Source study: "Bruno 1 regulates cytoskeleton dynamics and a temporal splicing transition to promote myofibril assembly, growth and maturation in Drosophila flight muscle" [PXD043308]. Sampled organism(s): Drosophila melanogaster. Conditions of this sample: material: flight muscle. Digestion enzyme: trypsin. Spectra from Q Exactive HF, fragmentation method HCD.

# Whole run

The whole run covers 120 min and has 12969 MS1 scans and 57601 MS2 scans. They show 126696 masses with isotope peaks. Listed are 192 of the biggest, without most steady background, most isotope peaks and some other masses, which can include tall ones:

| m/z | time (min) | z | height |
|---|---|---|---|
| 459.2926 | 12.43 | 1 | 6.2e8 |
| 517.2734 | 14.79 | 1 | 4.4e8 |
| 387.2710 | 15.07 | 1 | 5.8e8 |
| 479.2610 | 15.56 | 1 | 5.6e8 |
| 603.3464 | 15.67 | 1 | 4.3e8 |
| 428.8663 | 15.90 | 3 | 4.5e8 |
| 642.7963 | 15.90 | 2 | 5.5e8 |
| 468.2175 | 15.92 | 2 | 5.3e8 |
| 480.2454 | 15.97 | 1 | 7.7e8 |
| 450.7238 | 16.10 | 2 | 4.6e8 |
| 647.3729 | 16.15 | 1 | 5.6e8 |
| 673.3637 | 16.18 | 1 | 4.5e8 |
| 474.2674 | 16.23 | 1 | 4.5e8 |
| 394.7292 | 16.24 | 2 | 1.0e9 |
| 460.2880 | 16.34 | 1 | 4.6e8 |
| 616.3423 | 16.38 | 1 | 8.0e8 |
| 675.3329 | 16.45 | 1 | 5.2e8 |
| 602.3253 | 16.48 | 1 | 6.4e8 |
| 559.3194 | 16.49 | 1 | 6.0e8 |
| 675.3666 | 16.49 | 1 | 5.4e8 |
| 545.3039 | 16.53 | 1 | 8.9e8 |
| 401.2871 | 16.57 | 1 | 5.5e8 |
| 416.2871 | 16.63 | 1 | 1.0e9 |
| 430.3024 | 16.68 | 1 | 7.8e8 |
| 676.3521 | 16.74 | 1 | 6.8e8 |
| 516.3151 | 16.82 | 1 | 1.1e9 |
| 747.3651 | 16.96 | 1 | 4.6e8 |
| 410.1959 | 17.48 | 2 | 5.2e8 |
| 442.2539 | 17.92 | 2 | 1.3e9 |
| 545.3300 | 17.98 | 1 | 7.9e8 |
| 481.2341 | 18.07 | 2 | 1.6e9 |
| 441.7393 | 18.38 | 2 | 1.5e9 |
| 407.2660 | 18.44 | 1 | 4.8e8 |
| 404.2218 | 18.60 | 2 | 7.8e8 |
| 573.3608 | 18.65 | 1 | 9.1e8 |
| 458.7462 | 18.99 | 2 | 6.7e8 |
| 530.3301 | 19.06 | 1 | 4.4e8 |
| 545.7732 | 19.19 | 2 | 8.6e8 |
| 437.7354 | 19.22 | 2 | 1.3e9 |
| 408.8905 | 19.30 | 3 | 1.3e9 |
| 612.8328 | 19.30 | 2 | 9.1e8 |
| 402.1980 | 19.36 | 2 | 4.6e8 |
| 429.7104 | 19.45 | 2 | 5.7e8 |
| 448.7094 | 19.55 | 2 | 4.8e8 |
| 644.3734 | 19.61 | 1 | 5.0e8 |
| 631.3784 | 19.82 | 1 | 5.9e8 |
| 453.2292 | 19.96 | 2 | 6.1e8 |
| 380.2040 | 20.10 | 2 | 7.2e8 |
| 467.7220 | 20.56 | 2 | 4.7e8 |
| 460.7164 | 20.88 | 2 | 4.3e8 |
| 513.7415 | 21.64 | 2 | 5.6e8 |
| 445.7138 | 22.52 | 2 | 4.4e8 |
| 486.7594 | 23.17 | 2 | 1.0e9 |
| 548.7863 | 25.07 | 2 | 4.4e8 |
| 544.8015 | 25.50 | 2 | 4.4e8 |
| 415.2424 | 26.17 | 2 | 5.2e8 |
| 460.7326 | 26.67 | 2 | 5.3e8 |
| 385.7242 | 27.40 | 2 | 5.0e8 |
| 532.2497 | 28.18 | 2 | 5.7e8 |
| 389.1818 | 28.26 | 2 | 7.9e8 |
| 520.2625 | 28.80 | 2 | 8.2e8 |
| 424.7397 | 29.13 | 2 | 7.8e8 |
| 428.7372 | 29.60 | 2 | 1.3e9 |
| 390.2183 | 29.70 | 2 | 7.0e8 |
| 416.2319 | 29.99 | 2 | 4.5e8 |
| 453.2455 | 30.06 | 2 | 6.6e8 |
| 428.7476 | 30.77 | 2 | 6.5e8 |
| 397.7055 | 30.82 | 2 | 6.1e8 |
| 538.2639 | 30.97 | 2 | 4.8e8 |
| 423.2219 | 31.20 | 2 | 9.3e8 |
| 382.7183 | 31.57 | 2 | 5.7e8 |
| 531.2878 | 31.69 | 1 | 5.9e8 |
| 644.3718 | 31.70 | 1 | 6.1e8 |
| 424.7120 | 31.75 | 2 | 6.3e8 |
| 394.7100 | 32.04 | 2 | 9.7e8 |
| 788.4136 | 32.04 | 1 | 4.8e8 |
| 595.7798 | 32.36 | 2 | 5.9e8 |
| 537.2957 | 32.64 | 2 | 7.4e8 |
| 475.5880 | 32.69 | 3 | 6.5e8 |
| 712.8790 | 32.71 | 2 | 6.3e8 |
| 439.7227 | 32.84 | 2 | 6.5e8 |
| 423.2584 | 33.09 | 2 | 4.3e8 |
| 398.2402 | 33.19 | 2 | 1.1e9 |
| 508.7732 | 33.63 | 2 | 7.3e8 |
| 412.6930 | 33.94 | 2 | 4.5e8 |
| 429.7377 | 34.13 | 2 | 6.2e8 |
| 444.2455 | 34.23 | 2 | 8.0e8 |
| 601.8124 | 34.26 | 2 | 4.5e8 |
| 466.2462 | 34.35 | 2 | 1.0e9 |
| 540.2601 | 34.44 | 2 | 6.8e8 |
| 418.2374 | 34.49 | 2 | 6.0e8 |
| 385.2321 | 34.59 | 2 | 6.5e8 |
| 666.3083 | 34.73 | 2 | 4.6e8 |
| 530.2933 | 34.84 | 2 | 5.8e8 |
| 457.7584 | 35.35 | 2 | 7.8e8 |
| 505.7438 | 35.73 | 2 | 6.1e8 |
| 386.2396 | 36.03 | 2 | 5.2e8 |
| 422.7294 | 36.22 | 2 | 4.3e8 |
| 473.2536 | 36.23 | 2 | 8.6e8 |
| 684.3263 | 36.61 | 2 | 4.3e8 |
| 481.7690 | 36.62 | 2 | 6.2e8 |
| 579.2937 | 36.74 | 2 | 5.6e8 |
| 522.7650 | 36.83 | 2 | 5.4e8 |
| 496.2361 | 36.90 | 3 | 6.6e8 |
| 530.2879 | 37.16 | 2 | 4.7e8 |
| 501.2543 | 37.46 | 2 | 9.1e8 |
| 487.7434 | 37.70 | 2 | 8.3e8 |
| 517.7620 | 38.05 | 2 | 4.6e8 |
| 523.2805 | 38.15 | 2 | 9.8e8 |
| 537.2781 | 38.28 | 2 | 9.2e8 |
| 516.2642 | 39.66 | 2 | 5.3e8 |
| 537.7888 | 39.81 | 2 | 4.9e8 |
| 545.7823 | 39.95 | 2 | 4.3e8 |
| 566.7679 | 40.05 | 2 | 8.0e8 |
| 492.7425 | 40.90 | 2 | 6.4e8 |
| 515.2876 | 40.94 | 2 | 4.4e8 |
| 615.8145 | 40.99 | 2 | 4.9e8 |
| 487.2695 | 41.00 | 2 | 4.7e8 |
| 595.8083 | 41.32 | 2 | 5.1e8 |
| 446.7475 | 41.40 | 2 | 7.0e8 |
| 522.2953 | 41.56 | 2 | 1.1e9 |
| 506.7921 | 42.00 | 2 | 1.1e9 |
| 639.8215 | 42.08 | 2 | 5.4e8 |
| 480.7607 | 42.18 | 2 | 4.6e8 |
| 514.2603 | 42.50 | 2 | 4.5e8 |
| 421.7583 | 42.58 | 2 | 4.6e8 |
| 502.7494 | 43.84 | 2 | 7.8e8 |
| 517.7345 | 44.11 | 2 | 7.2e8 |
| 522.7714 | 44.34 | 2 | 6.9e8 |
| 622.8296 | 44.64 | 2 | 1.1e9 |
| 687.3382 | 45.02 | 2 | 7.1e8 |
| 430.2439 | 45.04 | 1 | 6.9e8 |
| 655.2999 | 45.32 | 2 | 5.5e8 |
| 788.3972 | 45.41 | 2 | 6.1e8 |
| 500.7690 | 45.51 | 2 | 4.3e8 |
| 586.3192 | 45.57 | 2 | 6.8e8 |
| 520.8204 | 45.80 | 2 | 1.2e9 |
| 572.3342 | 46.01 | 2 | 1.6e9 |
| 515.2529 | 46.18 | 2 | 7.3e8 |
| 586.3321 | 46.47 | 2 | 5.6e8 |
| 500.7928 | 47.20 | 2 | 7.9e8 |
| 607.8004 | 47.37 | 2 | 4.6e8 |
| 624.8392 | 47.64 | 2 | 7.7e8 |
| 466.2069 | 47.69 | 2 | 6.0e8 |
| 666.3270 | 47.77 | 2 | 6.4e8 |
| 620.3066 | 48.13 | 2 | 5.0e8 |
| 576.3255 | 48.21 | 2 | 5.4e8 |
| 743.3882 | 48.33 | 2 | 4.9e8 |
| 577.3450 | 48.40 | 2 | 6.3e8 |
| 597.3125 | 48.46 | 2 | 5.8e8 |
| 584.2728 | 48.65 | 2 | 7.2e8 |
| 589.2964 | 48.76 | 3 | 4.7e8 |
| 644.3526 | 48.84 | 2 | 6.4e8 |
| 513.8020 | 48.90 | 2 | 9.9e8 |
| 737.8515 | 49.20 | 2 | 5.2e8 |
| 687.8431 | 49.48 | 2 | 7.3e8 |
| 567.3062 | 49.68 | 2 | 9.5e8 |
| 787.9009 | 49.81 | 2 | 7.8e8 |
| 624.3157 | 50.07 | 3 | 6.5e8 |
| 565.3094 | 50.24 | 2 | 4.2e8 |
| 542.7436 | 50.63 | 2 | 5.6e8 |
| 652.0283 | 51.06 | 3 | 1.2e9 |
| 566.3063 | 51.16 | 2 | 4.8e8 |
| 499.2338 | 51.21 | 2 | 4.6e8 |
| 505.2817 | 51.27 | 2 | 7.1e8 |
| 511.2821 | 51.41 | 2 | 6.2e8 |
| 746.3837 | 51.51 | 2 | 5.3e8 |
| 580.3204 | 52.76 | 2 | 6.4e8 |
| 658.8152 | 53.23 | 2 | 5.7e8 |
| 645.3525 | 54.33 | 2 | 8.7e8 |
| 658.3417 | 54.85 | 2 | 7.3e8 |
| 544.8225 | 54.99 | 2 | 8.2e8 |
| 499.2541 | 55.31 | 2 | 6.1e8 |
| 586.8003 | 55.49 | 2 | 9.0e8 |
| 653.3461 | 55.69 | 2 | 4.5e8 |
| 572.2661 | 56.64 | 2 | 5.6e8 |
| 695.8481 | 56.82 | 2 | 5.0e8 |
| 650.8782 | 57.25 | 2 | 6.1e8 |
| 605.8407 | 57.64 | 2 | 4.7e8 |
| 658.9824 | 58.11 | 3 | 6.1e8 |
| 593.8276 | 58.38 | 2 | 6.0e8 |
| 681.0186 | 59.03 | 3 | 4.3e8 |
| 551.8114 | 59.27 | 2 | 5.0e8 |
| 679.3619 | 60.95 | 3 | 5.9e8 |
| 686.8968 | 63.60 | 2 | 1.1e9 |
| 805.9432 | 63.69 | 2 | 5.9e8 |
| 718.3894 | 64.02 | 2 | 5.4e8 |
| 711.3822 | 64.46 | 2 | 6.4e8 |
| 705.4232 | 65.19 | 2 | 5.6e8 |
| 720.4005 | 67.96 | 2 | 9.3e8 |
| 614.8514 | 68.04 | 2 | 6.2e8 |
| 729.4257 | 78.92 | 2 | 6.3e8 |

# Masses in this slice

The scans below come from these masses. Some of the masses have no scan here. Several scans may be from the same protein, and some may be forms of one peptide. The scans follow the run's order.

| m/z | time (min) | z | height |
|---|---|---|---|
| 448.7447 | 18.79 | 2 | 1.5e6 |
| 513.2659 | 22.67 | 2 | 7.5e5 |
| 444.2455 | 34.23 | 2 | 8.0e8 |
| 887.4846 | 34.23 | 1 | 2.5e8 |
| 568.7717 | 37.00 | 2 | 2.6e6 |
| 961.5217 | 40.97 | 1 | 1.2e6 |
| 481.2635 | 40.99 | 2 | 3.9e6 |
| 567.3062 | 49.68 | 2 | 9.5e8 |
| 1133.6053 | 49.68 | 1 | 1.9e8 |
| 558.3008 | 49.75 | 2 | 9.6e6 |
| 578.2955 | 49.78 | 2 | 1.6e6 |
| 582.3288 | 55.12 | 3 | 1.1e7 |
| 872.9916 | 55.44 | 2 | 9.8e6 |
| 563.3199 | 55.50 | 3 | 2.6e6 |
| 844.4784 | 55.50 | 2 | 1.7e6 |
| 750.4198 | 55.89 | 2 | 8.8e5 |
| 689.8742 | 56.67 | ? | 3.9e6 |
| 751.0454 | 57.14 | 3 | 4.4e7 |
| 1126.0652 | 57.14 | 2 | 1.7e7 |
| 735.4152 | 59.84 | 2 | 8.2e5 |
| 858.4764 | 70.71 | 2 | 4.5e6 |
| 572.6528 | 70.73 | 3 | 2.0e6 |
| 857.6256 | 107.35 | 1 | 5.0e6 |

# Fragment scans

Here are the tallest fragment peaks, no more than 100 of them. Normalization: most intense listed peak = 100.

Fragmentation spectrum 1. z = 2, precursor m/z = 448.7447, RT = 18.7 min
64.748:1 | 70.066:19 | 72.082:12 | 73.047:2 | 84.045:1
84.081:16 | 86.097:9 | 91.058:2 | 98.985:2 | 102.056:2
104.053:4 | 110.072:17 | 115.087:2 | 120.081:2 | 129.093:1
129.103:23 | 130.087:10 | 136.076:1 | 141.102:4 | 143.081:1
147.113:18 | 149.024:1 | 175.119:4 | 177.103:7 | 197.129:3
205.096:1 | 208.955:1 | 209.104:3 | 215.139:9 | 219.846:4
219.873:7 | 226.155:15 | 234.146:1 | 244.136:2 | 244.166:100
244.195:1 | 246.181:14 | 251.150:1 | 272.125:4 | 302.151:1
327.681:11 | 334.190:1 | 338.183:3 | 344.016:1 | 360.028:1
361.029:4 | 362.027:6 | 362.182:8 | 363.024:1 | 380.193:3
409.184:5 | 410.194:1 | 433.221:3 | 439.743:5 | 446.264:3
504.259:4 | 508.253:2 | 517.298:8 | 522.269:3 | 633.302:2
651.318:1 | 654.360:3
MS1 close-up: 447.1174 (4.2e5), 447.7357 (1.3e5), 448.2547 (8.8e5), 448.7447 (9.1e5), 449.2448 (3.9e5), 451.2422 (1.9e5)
Top candidate: ELHAAEVK (prob. 0.99)
Source protein: Myosin heavy chain, muscle (Mhc, P05661)
What each peak is: 129.10 (y1-H2O); 147.11 (y1); 110.07 (imm. H); 84.08 (imm. K-NH3); 246.18 (y2); 72.08 (imm. V); 327.68 (y6^2); 130.09 (y1-NH3); 86.10 (imm. L/I); 215.14 (a2); 517.30 (y5); 362.18 (b3-H2O); 409.18 (int. HAAE); 439.74 (precursor-H2O^2); 504.26 (b5-H2O); 272.13 (int. AAE); 654.36 (y6); 380.19 (b3); 433.22 (b4-H2O); 446.26 (y4); 522.27 (b5); 633.30 (b6-H2O); 102.06 (a1); 84.05 (imm. E-H2O); 651.32 (b6)

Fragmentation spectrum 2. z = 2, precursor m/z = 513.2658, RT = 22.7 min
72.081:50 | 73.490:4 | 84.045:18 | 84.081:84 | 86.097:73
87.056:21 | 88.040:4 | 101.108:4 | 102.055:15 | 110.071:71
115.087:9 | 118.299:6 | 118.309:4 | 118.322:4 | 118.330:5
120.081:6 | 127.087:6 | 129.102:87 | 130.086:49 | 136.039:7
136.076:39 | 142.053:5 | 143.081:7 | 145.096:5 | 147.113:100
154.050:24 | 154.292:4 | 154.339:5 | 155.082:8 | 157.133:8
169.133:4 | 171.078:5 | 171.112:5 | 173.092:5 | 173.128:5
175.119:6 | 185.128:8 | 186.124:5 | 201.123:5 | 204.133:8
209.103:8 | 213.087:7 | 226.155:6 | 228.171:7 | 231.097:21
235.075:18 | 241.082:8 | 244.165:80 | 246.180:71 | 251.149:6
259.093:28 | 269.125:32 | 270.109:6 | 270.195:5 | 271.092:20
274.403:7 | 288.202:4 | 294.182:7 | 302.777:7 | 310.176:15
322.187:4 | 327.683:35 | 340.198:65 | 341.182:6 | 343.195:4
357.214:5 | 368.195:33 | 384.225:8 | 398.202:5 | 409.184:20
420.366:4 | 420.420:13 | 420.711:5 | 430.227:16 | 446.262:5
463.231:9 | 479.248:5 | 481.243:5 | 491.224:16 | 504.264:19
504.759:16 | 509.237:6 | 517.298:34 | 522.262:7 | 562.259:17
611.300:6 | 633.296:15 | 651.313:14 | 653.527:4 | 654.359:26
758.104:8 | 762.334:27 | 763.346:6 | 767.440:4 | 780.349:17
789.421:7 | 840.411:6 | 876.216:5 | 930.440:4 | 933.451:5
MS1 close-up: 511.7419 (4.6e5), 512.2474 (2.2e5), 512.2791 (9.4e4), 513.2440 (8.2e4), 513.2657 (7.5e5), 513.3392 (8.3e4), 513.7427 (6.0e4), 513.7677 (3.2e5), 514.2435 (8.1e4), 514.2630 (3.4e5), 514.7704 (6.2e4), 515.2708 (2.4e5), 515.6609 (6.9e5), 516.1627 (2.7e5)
Relative to scan 1, the neutral mass is about 129.04 Da heavier. Recurring here: scan 1's y1, y2, y4, y5, y6 and y6^2. Moved by the same mass: that scan's b3 to 509.24 (b4 here), b5 to 651.31 (b6 here), b6 to 780.35 (b7 here).
Top candidate: EELHAAEVK (prob. 0.99)
Source protein: Myosin heavy chain, muscle (Mhc, P05661)
What each peak is: 147.11 (y1); 129.10 (y1-H2O); 84.08 (imm. K-NH3); 86.10 (imm. L/I); 110.07 (imm. H); 246.18 (y2); 72.08 (imm. V); 130.09 (y1-NH3); 327.68 (y6^2); 517.30 (y5); 259.09 (b2); 654.36 (y6); 231.10 (a2); 409.18 (int. HAAE); 504.26 (precursor-H2O^2); 84.05 (imm. E-H2O); 780.35 (b7); 562.26 (b5-H2O); 491.22 (b4-H2O); 504.76 (precursor-NH3^2); 102.06 (a1); 633.30 (b6-H2O); 651.31 (b6); 115.09 (int. AA-CO); 209.10 (int. HA); 241.08 (b2-H2O); 384.23 (y7^2); 228.17 (y2-H2O); 143.08 (int. AA); 509.24 (b4); 251.15 (int. LH); 446.26 (y4); 481.24 (a4); 357.21 (y3-H2O); 767.44 (y7); 322.19 (int. LHA); 101.11 (imm. K)

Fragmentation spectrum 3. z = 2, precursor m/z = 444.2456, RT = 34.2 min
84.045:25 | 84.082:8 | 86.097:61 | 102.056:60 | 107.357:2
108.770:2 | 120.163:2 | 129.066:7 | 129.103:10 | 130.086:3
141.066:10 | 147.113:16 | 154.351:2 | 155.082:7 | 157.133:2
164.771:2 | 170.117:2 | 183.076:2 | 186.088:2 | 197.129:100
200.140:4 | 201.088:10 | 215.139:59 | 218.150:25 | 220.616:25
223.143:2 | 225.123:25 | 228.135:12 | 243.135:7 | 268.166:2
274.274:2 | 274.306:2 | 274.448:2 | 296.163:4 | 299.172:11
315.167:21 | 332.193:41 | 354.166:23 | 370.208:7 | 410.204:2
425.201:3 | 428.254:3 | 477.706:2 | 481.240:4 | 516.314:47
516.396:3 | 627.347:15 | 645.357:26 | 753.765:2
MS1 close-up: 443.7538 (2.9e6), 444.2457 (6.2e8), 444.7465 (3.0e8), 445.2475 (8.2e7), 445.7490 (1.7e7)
Top candidate: ELEALNAK (prob. 0.99)
Source protein: Myosin heavy chain, muscle (Mhc, P05661)
What each peak is: 86.10 (imm. L/I); 102.06 (a1); 215.14 (a2); 516.31 (y5); 332.19 (y3); 645.36 (y6); 225.12 (b2-H2O); 218.15 (y2); 84.05 (imm. E-H2O); 354.17 (b3-H2O); 315.17 (y3-NH3); 147.11 (y1); 627.35 (y6-H2O); 228.14 (int. LN); 299.17 (int. ALN); 201.09 (int. EA); 129.10 (y1-H2O); 84.08 (imm. K-NH3); 370.21 (int. ALNA); 243.14 (b2); 200.14 (y2-H2O); 130.09 (y1-NH3); 428.25 (y4-NH3); 425.20 (b4-H2O); 223.14 (y4^2); 186.09 (int. NA); 183.08 (int. EA-H2O)

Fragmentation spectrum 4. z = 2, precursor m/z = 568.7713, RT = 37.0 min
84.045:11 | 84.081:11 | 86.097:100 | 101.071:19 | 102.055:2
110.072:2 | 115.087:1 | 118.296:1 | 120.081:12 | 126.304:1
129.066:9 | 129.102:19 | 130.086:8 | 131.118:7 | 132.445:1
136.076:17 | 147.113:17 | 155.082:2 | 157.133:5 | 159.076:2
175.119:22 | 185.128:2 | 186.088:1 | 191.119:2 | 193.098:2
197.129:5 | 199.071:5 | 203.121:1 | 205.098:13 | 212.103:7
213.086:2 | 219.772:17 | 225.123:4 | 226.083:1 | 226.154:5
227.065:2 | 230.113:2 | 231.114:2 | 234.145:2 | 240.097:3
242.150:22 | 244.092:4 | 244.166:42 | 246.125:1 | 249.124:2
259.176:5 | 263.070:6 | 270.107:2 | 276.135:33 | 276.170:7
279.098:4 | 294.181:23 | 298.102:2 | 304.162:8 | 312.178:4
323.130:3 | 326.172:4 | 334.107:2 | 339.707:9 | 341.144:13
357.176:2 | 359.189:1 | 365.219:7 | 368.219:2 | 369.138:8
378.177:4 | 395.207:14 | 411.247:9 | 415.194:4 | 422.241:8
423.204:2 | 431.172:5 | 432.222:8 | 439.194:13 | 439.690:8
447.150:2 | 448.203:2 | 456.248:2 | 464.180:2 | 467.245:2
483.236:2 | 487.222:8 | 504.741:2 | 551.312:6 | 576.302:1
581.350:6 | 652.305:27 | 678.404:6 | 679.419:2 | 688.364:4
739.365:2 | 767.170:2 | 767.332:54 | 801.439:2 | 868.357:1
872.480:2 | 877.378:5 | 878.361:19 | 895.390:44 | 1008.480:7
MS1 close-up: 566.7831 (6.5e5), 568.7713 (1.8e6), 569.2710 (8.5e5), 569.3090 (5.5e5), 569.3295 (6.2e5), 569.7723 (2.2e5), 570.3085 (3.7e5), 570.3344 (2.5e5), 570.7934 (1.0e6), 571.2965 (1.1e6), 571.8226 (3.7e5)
Top candidate: unidentified

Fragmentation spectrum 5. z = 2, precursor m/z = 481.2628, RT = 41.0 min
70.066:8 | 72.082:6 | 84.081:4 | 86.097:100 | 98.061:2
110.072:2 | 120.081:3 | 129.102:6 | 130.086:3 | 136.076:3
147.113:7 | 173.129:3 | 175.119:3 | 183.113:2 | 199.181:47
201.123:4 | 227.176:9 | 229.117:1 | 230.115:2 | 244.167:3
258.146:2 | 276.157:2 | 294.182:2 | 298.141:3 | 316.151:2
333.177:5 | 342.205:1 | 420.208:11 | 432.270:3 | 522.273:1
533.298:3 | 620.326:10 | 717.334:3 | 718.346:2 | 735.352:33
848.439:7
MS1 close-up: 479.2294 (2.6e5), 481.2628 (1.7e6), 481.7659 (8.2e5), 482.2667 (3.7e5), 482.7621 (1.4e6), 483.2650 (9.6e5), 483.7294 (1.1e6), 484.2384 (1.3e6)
Top candidate: LLDSLSGEK (prob. 0.99)
Source protein: Myosin heavy chain, muscle (Mhc, P05661)
What each peak is: 86.10 (imm. L/I); 199.18 (a2); 735.35 (y7); 420.21 (y4); 620.33 (y6); 227.18 (b2); 147.11 (y1); 848.44 (y8); 129.10 (y1-H2O); 333.18 (y3); 201.12 (int. SL); 84.08 (imm. K-NH3); 533.30 (y5); 717.33 (y7-H2O); 130.09 (y1-NH3); 173.13 (int. SL-CO); 276.16 (y2); 258.15 (y2-H2O); 316.15 (y3-NH3); 183.11 (int. SL-H2O); 342.21 (b3); 229.12 (int. LD)

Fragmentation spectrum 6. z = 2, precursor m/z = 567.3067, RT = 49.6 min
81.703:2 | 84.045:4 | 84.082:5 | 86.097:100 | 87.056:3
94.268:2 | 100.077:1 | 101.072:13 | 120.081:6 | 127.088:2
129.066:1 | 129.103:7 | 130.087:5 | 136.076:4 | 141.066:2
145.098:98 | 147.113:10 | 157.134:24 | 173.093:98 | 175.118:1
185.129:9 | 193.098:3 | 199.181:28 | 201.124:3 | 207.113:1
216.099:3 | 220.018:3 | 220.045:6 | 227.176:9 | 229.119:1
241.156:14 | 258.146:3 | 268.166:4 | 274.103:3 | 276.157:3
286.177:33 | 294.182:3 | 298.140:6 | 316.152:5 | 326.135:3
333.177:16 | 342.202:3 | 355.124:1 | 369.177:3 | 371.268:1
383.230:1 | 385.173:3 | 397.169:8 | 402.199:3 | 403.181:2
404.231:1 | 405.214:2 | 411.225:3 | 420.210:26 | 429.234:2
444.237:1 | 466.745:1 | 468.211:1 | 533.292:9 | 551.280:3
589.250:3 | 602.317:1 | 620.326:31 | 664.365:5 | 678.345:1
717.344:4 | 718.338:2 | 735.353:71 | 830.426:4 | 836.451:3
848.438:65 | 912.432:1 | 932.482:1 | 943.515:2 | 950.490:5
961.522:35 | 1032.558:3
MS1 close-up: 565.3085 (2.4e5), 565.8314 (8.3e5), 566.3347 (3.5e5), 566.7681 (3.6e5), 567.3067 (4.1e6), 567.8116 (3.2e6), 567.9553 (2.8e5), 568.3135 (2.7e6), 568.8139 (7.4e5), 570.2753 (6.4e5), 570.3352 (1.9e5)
Against scan 5, this peptide measures about 172.09 Da heavier. Recurring here: that scan's y1, y2, y3, y4, y5, y6, y7 and y8.
Top candidate: TALLDSLSGEK (prob. 0.99)
Source protein: Myosin heavy chain, muscle (Mhc, P05661)
What each peak is: 86.10 (imm. L/I); 145.10 (a2); 173.09 (b2); 735.35 (y7); 848.44 (y8); 961.52 (y9); 286.18 (b3); 620.33 (y6); 199.18 (int. LL-CO); 420.21 (y4); 157.13 (int. AL-CO); 333.18 (y3); 147.11 (y1); 227.18 (int. LL); 533.29 (y5); 185.13 (int. AL); 129.10 (y1-H2O); 84.08 (imm. K-NH3); 316.15 (y3-NH3); 130.09 (y1-NH3); 268.17 (b3-H2O); 717.34 (y7-H2O); 830.43 (y8-H2O); 84.05 (imm. E-H2O); 342.20 (int. LLD); 1032.56 (y10); 402.20 (y4-H2O); 276.16 (y2); 258.15 (y2-H2O); 274.10 (int. SGE); 201.12 (int. SL); 429.23 (int. LLDS); 943.52 (y9-H2O); 403.18 (y4-NH3); 229.12 (int. LD); 602.32 (y6-H2O)

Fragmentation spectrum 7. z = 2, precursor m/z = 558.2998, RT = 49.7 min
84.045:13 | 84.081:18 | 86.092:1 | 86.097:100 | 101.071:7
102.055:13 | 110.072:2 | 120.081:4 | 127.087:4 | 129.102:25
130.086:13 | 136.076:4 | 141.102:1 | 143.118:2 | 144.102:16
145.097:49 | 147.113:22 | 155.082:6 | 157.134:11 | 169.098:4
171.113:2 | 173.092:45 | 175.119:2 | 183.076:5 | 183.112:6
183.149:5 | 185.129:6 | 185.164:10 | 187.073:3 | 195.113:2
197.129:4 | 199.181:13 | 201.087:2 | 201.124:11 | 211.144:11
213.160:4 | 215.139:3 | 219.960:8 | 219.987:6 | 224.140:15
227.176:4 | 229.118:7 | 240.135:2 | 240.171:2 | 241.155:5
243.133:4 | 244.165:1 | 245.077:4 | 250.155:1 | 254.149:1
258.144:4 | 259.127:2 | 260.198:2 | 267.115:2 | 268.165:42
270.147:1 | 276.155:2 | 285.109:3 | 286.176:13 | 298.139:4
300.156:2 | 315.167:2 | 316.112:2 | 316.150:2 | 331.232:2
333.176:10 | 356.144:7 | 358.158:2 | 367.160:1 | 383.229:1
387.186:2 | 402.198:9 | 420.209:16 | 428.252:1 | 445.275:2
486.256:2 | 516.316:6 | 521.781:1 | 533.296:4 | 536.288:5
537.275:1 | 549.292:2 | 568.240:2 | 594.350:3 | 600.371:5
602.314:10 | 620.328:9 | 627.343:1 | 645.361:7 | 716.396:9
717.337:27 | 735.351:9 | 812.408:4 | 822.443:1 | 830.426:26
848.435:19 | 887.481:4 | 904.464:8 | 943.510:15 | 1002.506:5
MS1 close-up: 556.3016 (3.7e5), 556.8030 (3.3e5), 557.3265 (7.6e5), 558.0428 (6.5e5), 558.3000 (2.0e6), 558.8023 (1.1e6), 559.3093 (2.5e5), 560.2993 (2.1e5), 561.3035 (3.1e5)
Top candidate: unidentified

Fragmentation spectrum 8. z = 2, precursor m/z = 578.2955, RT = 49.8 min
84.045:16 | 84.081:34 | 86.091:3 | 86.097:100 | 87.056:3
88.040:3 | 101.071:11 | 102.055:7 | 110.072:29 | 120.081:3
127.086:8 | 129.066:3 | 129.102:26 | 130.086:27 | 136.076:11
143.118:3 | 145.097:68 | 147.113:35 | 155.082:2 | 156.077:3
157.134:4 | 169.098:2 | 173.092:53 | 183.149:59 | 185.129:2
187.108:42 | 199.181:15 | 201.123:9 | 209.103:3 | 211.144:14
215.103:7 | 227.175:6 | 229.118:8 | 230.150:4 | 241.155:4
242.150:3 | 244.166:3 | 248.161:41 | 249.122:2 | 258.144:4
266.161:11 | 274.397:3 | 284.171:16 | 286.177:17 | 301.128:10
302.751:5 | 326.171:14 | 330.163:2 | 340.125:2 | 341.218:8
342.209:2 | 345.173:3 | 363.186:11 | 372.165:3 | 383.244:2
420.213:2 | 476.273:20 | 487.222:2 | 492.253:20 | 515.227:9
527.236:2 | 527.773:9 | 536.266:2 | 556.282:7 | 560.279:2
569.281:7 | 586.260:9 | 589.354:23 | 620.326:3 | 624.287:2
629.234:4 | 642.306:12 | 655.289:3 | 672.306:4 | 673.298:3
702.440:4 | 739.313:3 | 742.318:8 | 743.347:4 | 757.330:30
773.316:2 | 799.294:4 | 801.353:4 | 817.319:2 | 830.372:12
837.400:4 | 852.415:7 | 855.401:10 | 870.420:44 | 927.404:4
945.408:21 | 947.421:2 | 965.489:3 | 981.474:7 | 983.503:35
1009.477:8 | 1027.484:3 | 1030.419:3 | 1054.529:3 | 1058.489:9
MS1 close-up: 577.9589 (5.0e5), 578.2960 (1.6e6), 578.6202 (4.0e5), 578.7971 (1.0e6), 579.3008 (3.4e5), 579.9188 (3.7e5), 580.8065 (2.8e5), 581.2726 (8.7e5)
Relative to scan 6, the neutral mass is about 21.98 Da heavier. The peaks in common include scan 6's b2, b3, y1, y4 and y6. Moved by the same mass: that scan's y7 to 757.33, y8 to 870.42, y9 to 983.50, y10 to 1054.53.
Top candidate: TALLDSLSGEK and a sodium ion in place of a proton (+21.982 Da), position not fixed by the fragments (prob. 0.90)
Source protein: Myosin heavy chain, muscle (Mhc, P05661)
What each peak is: 86.10 (imm. L/I); 145.10 (a2); 173.09 (b2); 870.42 (y8); 983.50 (y9); 147.11 (y1); 84.08 (imm. K-NH3); 757.33 (y7); 130.09 (y1-NH3); 129.10 (y1-H2O); 492.25 (y9^2); 286.18 (b3); 84.05 (imm. E-H2O); 199.18 (int. LL-CO); 201.12 (int. SL); 527.77 (y10^2); 1009.48 (b10); 852.42 (y8-H2O); 569.28 (precursor-H2O^2); 102.06 (imm. E); 227.18 (int. LL); 258.14 (y2-H2O); 157.13 (int. AL-CO); 1054.53 (y10); 739.31 (y7-H2O); 965.49 (y9-H2O); 620.33 (y6); 155.08 (b2-H2O); 185.13 (int. AL); 536.27 (b5); 420.21 (y4)

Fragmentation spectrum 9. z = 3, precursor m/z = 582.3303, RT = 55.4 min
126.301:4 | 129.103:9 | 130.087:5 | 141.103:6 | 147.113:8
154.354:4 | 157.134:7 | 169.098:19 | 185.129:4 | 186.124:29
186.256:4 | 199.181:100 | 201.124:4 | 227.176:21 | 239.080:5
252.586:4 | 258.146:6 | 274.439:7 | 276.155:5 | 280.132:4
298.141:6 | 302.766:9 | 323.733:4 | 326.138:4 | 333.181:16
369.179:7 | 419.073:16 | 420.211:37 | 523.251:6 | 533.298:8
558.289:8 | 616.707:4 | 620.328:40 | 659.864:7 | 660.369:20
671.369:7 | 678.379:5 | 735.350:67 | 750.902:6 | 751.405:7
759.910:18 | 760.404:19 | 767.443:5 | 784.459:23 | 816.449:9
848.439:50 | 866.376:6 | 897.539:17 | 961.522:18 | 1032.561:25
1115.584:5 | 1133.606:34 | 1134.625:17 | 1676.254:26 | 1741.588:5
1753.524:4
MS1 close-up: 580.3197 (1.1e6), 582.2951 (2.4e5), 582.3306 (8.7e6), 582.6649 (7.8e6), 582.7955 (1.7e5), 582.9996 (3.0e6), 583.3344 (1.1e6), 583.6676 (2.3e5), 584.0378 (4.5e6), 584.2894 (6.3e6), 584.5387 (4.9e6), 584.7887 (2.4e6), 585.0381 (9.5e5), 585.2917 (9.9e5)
Relative to scan 6, the neutral mass is about 611.37 Da heavier. Shared peaks include that scan's y3, y4, y5, y6, y7, y8, y9 and y10. Shifted by that mass: scan 6's b2 to 784.46 (b7 here), b3 to 897.54 (b8 here).
Top candidate: LLAEK(cam)TALLDSLSGEK (prob. 0.90)
Source protein: Myosin heavy chain, muscle (Mhc, P05661)
What each peak is: 199.18 (a2); 735.35 (y7); 848.44 (y8); 620.33 (y6); 420.21 (y4); 1133.61 (y11); 1032.56 (y10); 784.46 (b7); 227.18 (b2); 760.40 (y14^2 isotope); 961.52 (y9); 759.91 (y14^2); 897.54 (b8); 333.18 (y3); 816.45 (y15^2); 129.10 (y1-H2O); 147.11 (y1); 533.30 (y5); 157.13 (int. LA-CO); 659.86 (y12^2); 751.41 (y14-NH3^2); 750.90 (y14-H2O^2); 258.15 (y2-H2O); 1115.58 (y11-H2O); 130.09 (y1-NH3); 276.16 (y2); 767.44 (b7-NH3); 201.12 (int. SL); 185.13 (int. LA)

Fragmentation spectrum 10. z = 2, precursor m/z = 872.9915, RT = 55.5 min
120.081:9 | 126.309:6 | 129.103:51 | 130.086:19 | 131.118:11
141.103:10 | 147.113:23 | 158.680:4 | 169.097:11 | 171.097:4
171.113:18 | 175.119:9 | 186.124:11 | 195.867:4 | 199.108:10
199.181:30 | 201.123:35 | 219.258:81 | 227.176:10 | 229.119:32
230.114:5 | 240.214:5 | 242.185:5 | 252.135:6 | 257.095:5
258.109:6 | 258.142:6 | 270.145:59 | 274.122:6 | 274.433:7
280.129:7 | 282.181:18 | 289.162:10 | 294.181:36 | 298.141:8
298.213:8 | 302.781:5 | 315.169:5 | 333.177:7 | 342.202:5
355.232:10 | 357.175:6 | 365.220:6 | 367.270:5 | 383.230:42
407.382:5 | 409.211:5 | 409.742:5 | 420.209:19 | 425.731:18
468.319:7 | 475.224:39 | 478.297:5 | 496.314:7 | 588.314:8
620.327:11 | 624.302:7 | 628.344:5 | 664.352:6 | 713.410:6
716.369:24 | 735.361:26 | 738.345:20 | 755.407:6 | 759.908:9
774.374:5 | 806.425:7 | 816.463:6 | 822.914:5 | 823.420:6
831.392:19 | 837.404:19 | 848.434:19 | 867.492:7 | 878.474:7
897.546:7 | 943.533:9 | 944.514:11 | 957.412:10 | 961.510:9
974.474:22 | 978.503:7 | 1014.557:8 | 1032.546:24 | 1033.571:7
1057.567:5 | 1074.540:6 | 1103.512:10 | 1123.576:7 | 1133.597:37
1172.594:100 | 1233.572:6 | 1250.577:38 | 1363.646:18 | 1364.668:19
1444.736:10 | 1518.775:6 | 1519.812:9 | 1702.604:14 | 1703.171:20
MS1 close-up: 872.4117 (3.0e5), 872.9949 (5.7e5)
Same neutral mass as scan 9, at another charge and at about the same time. Shared peaks include that scan's y4, y6, y7, y8, y9, y10, y11 and y14^2.
Top candidate: LLAEK(cam)TALLDSLSGEK (prob. 0.60) or LLAE(cam)KTALLDSLSGEK (prob. 0.10)
Same sequence; the site is what is uncertain.
Source protein: Myosin heavy chain, muscle (Mhc, P05661), if the peptide is right
What each peak is for the leading candidate: 129.10 (y1-H2O); 1133.60 (y11); 199.18 (a2); 735.36 (y7); 1032.55 (y10); 147.11 (y1); 848.43 (y8); 130.09 (y1-NH3); 420.21 (y4); 620.33 (y6); 227.18 (b2); 759.91 (y14^2); 961.51 (y9); 298.21 (b3); 1014.56 (y10-H2O); 897.55 (b8); 333.18 (y3); 1518.78 (y14); 258.14 (y2-H2O); 713.41 (b6); 342.20 (int. LLD); 315.17 (y3-H2O)

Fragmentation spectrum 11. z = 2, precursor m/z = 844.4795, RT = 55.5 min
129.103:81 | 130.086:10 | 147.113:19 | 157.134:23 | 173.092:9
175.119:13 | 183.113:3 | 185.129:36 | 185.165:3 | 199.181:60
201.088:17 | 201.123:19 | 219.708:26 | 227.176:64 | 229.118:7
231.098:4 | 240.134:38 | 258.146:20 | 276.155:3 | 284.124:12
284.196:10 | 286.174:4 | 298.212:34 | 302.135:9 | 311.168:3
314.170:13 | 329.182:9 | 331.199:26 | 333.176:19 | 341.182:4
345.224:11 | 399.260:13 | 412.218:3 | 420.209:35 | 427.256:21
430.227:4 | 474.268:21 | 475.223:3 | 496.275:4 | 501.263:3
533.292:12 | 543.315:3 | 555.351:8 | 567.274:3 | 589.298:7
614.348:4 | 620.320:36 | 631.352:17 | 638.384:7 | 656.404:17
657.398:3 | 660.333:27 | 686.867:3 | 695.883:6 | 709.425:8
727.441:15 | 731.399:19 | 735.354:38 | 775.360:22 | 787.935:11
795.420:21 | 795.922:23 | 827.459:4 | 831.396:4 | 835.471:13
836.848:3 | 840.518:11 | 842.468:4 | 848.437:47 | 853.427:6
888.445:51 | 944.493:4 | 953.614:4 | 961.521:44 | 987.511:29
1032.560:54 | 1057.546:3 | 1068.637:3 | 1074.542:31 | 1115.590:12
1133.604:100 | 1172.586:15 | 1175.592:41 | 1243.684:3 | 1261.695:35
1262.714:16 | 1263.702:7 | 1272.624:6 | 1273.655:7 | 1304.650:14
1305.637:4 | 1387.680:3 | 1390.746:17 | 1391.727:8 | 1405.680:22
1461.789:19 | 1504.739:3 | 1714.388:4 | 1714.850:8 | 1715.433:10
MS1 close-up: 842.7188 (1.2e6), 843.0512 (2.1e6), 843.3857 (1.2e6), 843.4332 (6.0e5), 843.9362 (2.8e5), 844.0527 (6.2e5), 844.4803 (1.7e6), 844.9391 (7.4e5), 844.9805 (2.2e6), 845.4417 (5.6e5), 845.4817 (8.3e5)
Compared with scan 9, the neutral mass is about 57.02 Da lighter. Recurring here: that scan's y4, y5, y6, y7, y8, y9, y10 and y11. Moved by the same mass, divided by the ion's charge: that scan's b7 to 727.44, b8 to 840.52, y12^2 to 631.35, y14^2 to 731.40, y15^2 to 787.94.
Top candidate: LLAEKTALLDSLSGEK (prob. 0.99)
Source protein: Myosin heavy chain, muscle (Mhc, P05661)
What each peak is: 1133.60 (y11); 129.10 (y1-H2O); 227.18 (b2); 199.18 (a2); 1032.56 (y10); 848.44 (y8); 961.52 (y9); 735.35 (y7); 185.13 (int. LA); 620.32 (y6); 1261.70 (y12); 420.21 (y4); 298.21 (b3); 157.13 (int. LA-CO); 427.26 (b4); 258.15 (y2-H2O); 201.12 (int. SL); 147.11 (y1); 731.40 (y14^2); 333.18 (y3); 1461.79 (y14); 631.35 (y12^2); 201.09 (int. AE); 1390.75 (y13); 656.40 (b6); 727.44 (b7); 835.47 (precursor-H2O^2); 314.17 (int. LAE); 399.26 (a4); 533.29 (y5); 1115.59 (y11-H2O); 840.52 (b8); 787.94 (y15^2); 130.09 (y1-NH3); 173.09 (int. TA); 329.18 (int. AEK); 555.35 (b5); 709.43 (b7-H2O); 638.38 (b6-H2O); 229.12 (int. LD); 695.88 (y13^2); 953.61 (b9); 430.23 (int. AEKT); 286.17 (int. TAL); 944.49 (y9-NH3); 276.16 (y2); 686.87 (y13-H2O^2); 1068.64 (b10); 1243.68 (y12-H2O); 183.11 (int. SL-H2O)

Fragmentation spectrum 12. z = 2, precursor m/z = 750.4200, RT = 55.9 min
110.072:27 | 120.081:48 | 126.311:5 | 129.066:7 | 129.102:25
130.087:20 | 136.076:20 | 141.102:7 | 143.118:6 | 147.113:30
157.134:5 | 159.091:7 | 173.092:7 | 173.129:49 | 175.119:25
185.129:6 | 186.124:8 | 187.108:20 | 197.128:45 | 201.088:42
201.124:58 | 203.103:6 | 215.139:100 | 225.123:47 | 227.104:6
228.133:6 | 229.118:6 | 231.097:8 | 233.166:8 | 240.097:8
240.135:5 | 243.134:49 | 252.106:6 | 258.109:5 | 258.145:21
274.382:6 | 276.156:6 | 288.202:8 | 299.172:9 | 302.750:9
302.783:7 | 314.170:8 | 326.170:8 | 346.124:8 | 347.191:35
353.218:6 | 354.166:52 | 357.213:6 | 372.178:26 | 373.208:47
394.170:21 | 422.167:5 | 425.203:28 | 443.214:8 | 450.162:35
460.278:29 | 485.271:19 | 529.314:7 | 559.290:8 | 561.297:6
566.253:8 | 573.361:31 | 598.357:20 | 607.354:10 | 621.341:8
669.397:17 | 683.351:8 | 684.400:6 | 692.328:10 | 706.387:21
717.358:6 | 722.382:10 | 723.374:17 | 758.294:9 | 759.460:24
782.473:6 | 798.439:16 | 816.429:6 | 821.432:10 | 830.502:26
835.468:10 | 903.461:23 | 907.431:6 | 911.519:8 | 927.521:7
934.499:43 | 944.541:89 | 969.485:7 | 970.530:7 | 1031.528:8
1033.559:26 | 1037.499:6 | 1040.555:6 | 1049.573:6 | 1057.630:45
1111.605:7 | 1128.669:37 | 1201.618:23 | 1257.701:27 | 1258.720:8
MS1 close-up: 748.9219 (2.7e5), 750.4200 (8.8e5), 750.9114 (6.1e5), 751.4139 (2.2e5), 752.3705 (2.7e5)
Against scan 3, this peptide measures about 612.35 Da heavier. Recurring here: that scan's b2 and y1. Moved by the same mass, divided by the ion's charge: that scan's y2 to 830.50 (y7 here), y3 to 944.54 (y8 here), y4^2 to 529.31 (y9^2 here), y5 to 1128.67 (y10 here), y6 to 1257.70 (y11 here).
Top candidate: ELEALNAK(cm)LLAEK (prob. 0.75)
Source protein: Myosin heavy chain, muscle (Mhc, P05661), if the peptide is right
What each peak is: 215.14 (a2); 944.54 (y8); 354.17 (b3-H2O); 243.13 (b2); 225.12 (b2-H2O); 1057.63 (y9); 201.09 (int. EA); 1128.67 (y10); 347.19 (y3); 573.36 (y5); 147.11 (y1); 460.28 (y4); 425.20 (b4-H2O); 1257.70 (y11); 830.50 (y7); 372.18 (b3); 129.10 (y1-H2O); 759.46 (y6); 258.15 (y2-H2O); 130.09 (y1-NH3); 485.27 (int. LNAK(cm)); 723.37 (b7-H2O); 299.17 (int. ALN); 314.17 (int. LEA); 443.21 (b4); 927.52 (y8-NH3); 529.31 (y9^2); 173.09 (int. EA-CO); 1040.56 (b9); 228.13 (int. LN); 276.16 (y2); 185.13 (int. AL); 157.13 (int. AL-CO)

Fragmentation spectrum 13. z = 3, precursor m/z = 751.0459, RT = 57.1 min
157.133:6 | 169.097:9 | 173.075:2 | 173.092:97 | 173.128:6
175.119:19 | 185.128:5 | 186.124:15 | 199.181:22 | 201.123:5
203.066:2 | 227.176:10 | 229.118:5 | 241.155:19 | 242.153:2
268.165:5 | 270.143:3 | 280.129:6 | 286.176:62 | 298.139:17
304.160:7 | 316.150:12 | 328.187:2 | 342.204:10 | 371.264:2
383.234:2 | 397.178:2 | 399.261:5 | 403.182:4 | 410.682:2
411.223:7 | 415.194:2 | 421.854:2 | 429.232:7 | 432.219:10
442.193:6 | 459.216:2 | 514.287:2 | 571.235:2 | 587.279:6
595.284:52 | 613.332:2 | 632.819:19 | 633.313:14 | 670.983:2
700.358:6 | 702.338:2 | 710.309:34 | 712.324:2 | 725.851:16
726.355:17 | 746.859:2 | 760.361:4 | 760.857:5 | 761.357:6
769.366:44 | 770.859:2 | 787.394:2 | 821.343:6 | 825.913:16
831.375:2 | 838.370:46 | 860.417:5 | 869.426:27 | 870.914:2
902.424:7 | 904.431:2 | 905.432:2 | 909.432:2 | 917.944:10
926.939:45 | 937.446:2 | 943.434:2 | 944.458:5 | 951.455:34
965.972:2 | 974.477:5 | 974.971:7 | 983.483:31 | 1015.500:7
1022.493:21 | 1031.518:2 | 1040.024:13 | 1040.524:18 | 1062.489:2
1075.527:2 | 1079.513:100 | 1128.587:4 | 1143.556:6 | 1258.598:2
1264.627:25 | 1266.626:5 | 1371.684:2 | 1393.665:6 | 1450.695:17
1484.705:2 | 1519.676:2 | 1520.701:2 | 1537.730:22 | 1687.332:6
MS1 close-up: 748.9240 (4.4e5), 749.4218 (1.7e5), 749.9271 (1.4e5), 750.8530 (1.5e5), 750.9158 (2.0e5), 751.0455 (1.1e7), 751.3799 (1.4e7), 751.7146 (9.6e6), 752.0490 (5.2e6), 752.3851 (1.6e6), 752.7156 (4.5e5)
Against scan 6, this peptide measures about 1117.52 Da heavier. Shared peaks include scan 6's b2 and b3. Shifted by that mass: that scan's y1 to 1264.63 (y10 here), y2 to 1393.67 (y11 here), y3 to 1450.70 (y12 here), y4 to 1537.73 (y13 here).
Top candidate: TALLDSLSGEK(cam)GALQDYQER (prob. 0.90)
Source protein: Myosin heavy chain, muscle (Mhc, P05661)
What each peak is: 1079.51 (y9); 173.09 (b2); 286.18 (b3); 595.28 (y4); 838.37 (y6); 926.94 (y16^2); 769.37 (y13^2); 951.46 (y7); 710.31 (y5); 983.48 (y17^2); 869.43 (y15^2); 1264.63 (y10); 1537.73 (y13); 199.18 (int. LL-CO); 1022.49 (y8); 632.82 (y10^2); 175.12 (y1); 1040.52 (y18^2 isotope); 1450.70 (y12); 298.14 (int. LDS-H2O); 726.36 (y12^2 isotope); 725.85 (y12^2); 825.91 (y14^2); 1040.02 (y18^2); 316.15 (int. LDS); 227.18 (int. LL); 342.20 (int. LLD); 432.22 (y3); 304.16 (y2); 429.23 (int. LLDS); 974.97 (y17-NH3^2); 821.34 (y6-NH3); 761.36 (y13-NH3^2 isotope); 1393.67 (y11); 173.13 (int. SL-CO); 157.13 (int. AL-CO); 268.17 (b3-H2O); 399.26 (b4); 201.12 (int. SL); 229.12 (int. LD); 760.86 (y13-NH3^2); 185.13 (int. AL); 860.42 (y15-H2O^2); 403.18 (int. DSLS); 760.36 (y13-H2O^2); 203.07 (int. DS); 1062.49 (y9-NH3); 514.29 (b5); 371.26 (a4); 1031.52 (y18-NH3^2); 1520.70 (y13-NH3); 415.19 (y3-NH3); 965.97 (b18-NH3^2); 410.68 (y6-H2O^2)

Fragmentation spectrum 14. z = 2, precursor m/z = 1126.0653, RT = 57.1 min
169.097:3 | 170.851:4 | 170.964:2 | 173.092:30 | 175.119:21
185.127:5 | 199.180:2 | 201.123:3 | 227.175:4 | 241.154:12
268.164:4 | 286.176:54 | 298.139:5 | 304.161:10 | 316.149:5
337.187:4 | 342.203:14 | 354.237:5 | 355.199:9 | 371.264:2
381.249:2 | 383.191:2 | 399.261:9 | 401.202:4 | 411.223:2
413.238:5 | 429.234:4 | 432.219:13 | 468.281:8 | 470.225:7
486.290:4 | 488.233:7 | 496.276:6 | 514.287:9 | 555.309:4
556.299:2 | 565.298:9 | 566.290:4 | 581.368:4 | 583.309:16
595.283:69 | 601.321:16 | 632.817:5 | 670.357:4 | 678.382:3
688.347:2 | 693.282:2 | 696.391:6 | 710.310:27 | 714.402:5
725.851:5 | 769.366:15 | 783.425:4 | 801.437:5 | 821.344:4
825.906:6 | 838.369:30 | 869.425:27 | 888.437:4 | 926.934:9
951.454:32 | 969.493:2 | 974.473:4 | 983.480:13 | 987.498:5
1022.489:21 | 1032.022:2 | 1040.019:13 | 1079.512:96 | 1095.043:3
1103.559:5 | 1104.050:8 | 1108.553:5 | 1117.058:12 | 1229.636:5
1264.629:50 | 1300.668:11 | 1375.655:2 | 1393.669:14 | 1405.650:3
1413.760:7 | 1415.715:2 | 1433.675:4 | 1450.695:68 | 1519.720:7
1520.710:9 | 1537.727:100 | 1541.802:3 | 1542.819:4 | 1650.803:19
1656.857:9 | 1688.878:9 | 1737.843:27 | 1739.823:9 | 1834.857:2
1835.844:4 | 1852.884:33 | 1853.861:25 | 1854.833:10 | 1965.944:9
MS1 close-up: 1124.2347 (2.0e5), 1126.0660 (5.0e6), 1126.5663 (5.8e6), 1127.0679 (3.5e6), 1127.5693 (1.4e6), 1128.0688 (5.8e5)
The same neutral mass as scan 13, in a different charge state and at about the same time. The peaks in common include that scan's y12^2, y13, y13^2, y14^2, y15^2, y16^2, y17^2 and y18^2.
Top candidate: TALLDSLSGEK(cam)GALQDYQER (prob. 0.90)
Source protein: Myosin heavy chain, muscle (Mhc, P05661)
What each peak is: 1537.73 (y13); 1079.51 (y9); 595.28 (y4); 1450.70 (y12); 286.18 (b3); 1264.63 (y10); 1852.88 (y16); 951.45 (y7); 173.09 (b2); 838.37 (y6); 710.31 (y5); 869.43 (y15^2); 1737.84 (y15); 175.12 (y1); 1022.49 (y8); 1650.80 (y14); 601.32 (b6); 583.31 (b6-H2O); 769.37 (y13^2); 1393.67 (y11); 342.20 (int. LLD); 1040.02 (y18^2); 432.22 (y3); 983.48 (y17^2); 1117.06 (precursor-H2O^2); 1300.67 (b13); 304.16 (y2); 514.29 (b5); 1656.86 (b16); 926.93 (y16^2); 1520.71 (y13-NH3); 1965.94 (y17); 399.26 (b4); 1519.72 (y13-H2O); 1413.76 (b14); 825.91 (y14^2); 696.39 (b7-H2O); 496.28 (b5-H2O); 298.14 (int. LDS-H2O); 987.50 (b10); 316.15 (int. LDS); 714.40 (b7); 632.82 (y10^2); 725.85 (y12^2); 413.24 (int. ALLD); 1229.64 (b12); 801.44 (b8); 185.13 (int. AL); 1835.84 (y16-NH3); 429.23 (int. LLDS); 268.16 (b3-H2O); 486.29 (a5); 783.43 (b8-H2O); 1433.68 (y12-NH3); 821.34 (y6-NH3); 227.18 (int. LL); 1541.80 (b15); 201.12 (int. SL); 371.26 (a4); 381.25 (b4-H2O); 969.49 (b10-H2O); 1375.66 (y11-H2O); 1834.86 (y16-H2O); 199.18 (int. LL-CO); 693.28 (y5-NH3)

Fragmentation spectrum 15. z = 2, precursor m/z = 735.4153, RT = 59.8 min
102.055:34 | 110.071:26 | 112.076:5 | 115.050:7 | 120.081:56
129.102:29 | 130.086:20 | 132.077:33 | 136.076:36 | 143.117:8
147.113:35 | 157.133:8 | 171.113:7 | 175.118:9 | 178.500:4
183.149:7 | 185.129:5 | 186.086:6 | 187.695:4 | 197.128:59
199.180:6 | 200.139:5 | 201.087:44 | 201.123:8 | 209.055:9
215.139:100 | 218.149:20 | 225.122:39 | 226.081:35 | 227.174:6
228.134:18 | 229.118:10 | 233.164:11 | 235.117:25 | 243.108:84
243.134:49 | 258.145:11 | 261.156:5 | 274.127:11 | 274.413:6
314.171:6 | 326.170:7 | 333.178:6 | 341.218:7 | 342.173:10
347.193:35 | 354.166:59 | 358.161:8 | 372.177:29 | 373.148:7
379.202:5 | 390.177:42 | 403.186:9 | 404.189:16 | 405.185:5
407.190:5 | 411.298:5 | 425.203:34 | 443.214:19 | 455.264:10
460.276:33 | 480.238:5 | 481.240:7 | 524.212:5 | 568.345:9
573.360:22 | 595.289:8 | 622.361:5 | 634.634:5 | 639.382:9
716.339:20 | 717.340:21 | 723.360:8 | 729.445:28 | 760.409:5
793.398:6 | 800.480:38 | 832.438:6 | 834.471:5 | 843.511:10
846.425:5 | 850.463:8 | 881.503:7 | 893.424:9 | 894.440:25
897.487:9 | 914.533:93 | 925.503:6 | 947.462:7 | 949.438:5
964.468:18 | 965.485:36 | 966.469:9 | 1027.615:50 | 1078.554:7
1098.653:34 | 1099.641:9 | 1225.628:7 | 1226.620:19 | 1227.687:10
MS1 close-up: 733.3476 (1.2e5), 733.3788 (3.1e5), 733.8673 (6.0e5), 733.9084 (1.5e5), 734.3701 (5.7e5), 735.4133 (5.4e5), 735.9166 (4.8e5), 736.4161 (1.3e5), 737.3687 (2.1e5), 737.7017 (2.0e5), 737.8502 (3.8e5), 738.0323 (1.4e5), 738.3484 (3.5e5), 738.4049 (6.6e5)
Compared with scan 3, this peptide measures about 582.34 Da heavier. Shared peaks include that scan's b2 and y1. Moved by the same mass: scan 3's y2 to 800.48 (y7 here), y3 to 914.53 (y8 here), y5 to 1098.65 (y10 here), y6 to 1227.69 (y11 here).
Top candidate: ELEALNAK(fo)LLAEK (prob. 0.90)
Source protein: Myosin heavy chain, muscle (Mhc, P05661)
What each peak is: 215.14 (a2); 914.53 (y8); 354.17 (b3-H2O); 1027.62 (y9); 243.13 (b2); 201.09 (int. EA); 225.12 (b2-H2O); 800.48 (y7); 347.19 (y3); 147.11 (y1); 1098.65 (y10); 102.06 (a1); 425.20 (b4-H2O); 460.28 (y4); 129.10 (y1-H2O); 372.18 (b3); 729.45 (y6); 573.36 (y5); 130.09 (y1-NH3); 443.21 (b4); 228.13 (int. LN); 258.15 (y2-H2O); 1227.69 (y11); 455.26 (int. LNAK(fo)); 723.36 (b7-H2O); 157.13 (int. AL-CO); 341.22 (int. AK(fo)L); 186.09 (int. NA); 199.18 (int. LL-CO); 227.17 (int. LL); 314.17 (int. LEA); 200.14 (int. LN-CO); 185.13 (int. AL)

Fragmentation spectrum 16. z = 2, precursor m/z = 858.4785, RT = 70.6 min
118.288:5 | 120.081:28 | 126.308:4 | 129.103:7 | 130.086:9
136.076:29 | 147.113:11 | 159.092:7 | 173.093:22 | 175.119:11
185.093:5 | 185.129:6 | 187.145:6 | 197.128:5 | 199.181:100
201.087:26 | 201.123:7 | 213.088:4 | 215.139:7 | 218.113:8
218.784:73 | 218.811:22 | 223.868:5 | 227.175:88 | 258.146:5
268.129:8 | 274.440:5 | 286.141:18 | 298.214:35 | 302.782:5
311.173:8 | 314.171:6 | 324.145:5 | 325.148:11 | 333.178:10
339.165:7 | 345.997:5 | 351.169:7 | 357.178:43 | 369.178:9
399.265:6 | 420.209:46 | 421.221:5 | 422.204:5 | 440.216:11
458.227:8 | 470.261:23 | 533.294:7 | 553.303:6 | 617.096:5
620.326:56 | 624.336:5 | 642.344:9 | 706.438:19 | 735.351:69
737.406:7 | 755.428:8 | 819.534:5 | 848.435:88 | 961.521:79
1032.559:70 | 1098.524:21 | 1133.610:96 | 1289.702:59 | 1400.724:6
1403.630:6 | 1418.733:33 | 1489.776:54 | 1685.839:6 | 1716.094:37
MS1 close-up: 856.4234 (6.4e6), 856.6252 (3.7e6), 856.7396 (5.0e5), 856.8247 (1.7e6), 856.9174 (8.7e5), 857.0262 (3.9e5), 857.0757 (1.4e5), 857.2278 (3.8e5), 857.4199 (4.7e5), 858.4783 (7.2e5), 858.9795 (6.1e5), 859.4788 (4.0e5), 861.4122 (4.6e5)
Relative to scan 11, this peptide measures about 28.00 Da heavier. Recurring here: scan 11's y4, y5, y6, y7, y8, y9, y10 and y11. Moved by the same mass: scan 11's b7 to 755.43, y12 to 1289.70, y13 to 1418.73, y14 to 1489.78.
Top candidate: LLAEK(fo)TALLDSLSGEK (prob. 0.90)
Source protein: Myosin heavy chain, muscle (Mhc, P05661)
What each peak is: 199.18 (a2); 1133.61 (y11); 227.18 (b2); 848.44 (y8); 961.52 (y9); 1032.56 (y10); 735.35 (y7); 1289.70 (y12); 620.33 (y6); 1489.78 (y14); 420.21 (y4); 357.18 (int. AEK(fo)); 298.21 (b3); 1418.73 (y13); 201.09 (int. AE); 470.26 (int. LAEK(fo)); 173.09 (int. TA); 286.14 (int. EK(fo)); 147.11 (y1); 333.18 (y3); 130.09 (y1-NH3); 458.23 (int. AEK(fo)T); 755.43 (b7); 268.13 (int. EK(fo)-H2O); 129.10 (y1-H2O); 201.12 (int. SL); 339.17 (int. AEK(fo)-H2O); 533.29 (y5); 185.13 (int. LA); 314.17 (int. LAE); 1400.72 (y13-H2O); 258.15 (y2-H2O)

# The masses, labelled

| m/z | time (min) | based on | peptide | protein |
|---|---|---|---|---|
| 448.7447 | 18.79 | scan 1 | ELHAAEVK | Mhc |
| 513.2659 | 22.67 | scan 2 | EELHAAEVK | Mhc |
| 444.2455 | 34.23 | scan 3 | ELEALNAK | Mhc |
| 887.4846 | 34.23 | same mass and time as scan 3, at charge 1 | ELEALNAK | Mhc |
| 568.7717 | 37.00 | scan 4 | not assigned | - |
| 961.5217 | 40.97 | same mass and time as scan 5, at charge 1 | LLDSLSGEK | Mhc |
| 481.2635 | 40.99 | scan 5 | LLDSLSGEK | Mhc |
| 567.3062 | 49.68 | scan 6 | TALLDSLSGEK | Mhc |
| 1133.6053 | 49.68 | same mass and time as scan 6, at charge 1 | TALLDSLSGEK | Mhc |
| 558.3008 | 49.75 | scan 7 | not assigned | - |
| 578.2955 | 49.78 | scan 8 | TALLDSLSGEK with a sodium ion in place of a proton (+21.982 Da) (unlocalised) | Mhc |
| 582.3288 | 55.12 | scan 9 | LLAEK(cam)TALLDSLSGEK | Mhc |
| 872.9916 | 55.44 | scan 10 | LLAEK(cam)TALLDSLSGEK (uncertain) | Mhc, if the peptide is right |
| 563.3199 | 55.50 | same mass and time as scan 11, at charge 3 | LLAEKTALLDSLSGEK | Mhc |
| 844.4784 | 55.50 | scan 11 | LLAEKTALLDSLSGEK | Mhc |
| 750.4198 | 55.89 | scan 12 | ELEALNAK(cm)LLAEK (uncertain) | Mhc, if the peptide is right |
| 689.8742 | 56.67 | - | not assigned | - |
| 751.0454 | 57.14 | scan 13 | TALLDSLSGEK(cam)GALQDYQER | Mhc |
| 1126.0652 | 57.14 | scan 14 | TALLDSLSGEK(cam)GALQDYQER | Mhc |
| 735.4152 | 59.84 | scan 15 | ELEALNAK(fo)LLAEK | Mhc |
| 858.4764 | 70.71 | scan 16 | LLAEK(fo)TALLDSLSGEK | Mhc |
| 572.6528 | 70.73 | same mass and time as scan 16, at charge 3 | LLAEK(fo)TALLDSLSGEK | Mhc |
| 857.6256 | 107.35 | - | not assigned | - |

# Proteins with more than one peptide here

- Scans 1, 2, 3, 5, 6, 8, 9, 11, 13, 14, 15 and 16: 8 peptides of Myosin heavy chain, muscle (Mhc, P05661). These scans cover residues 859-867 and 871-903 of its 1962 residues. Scans 10 and 12 may belong here too.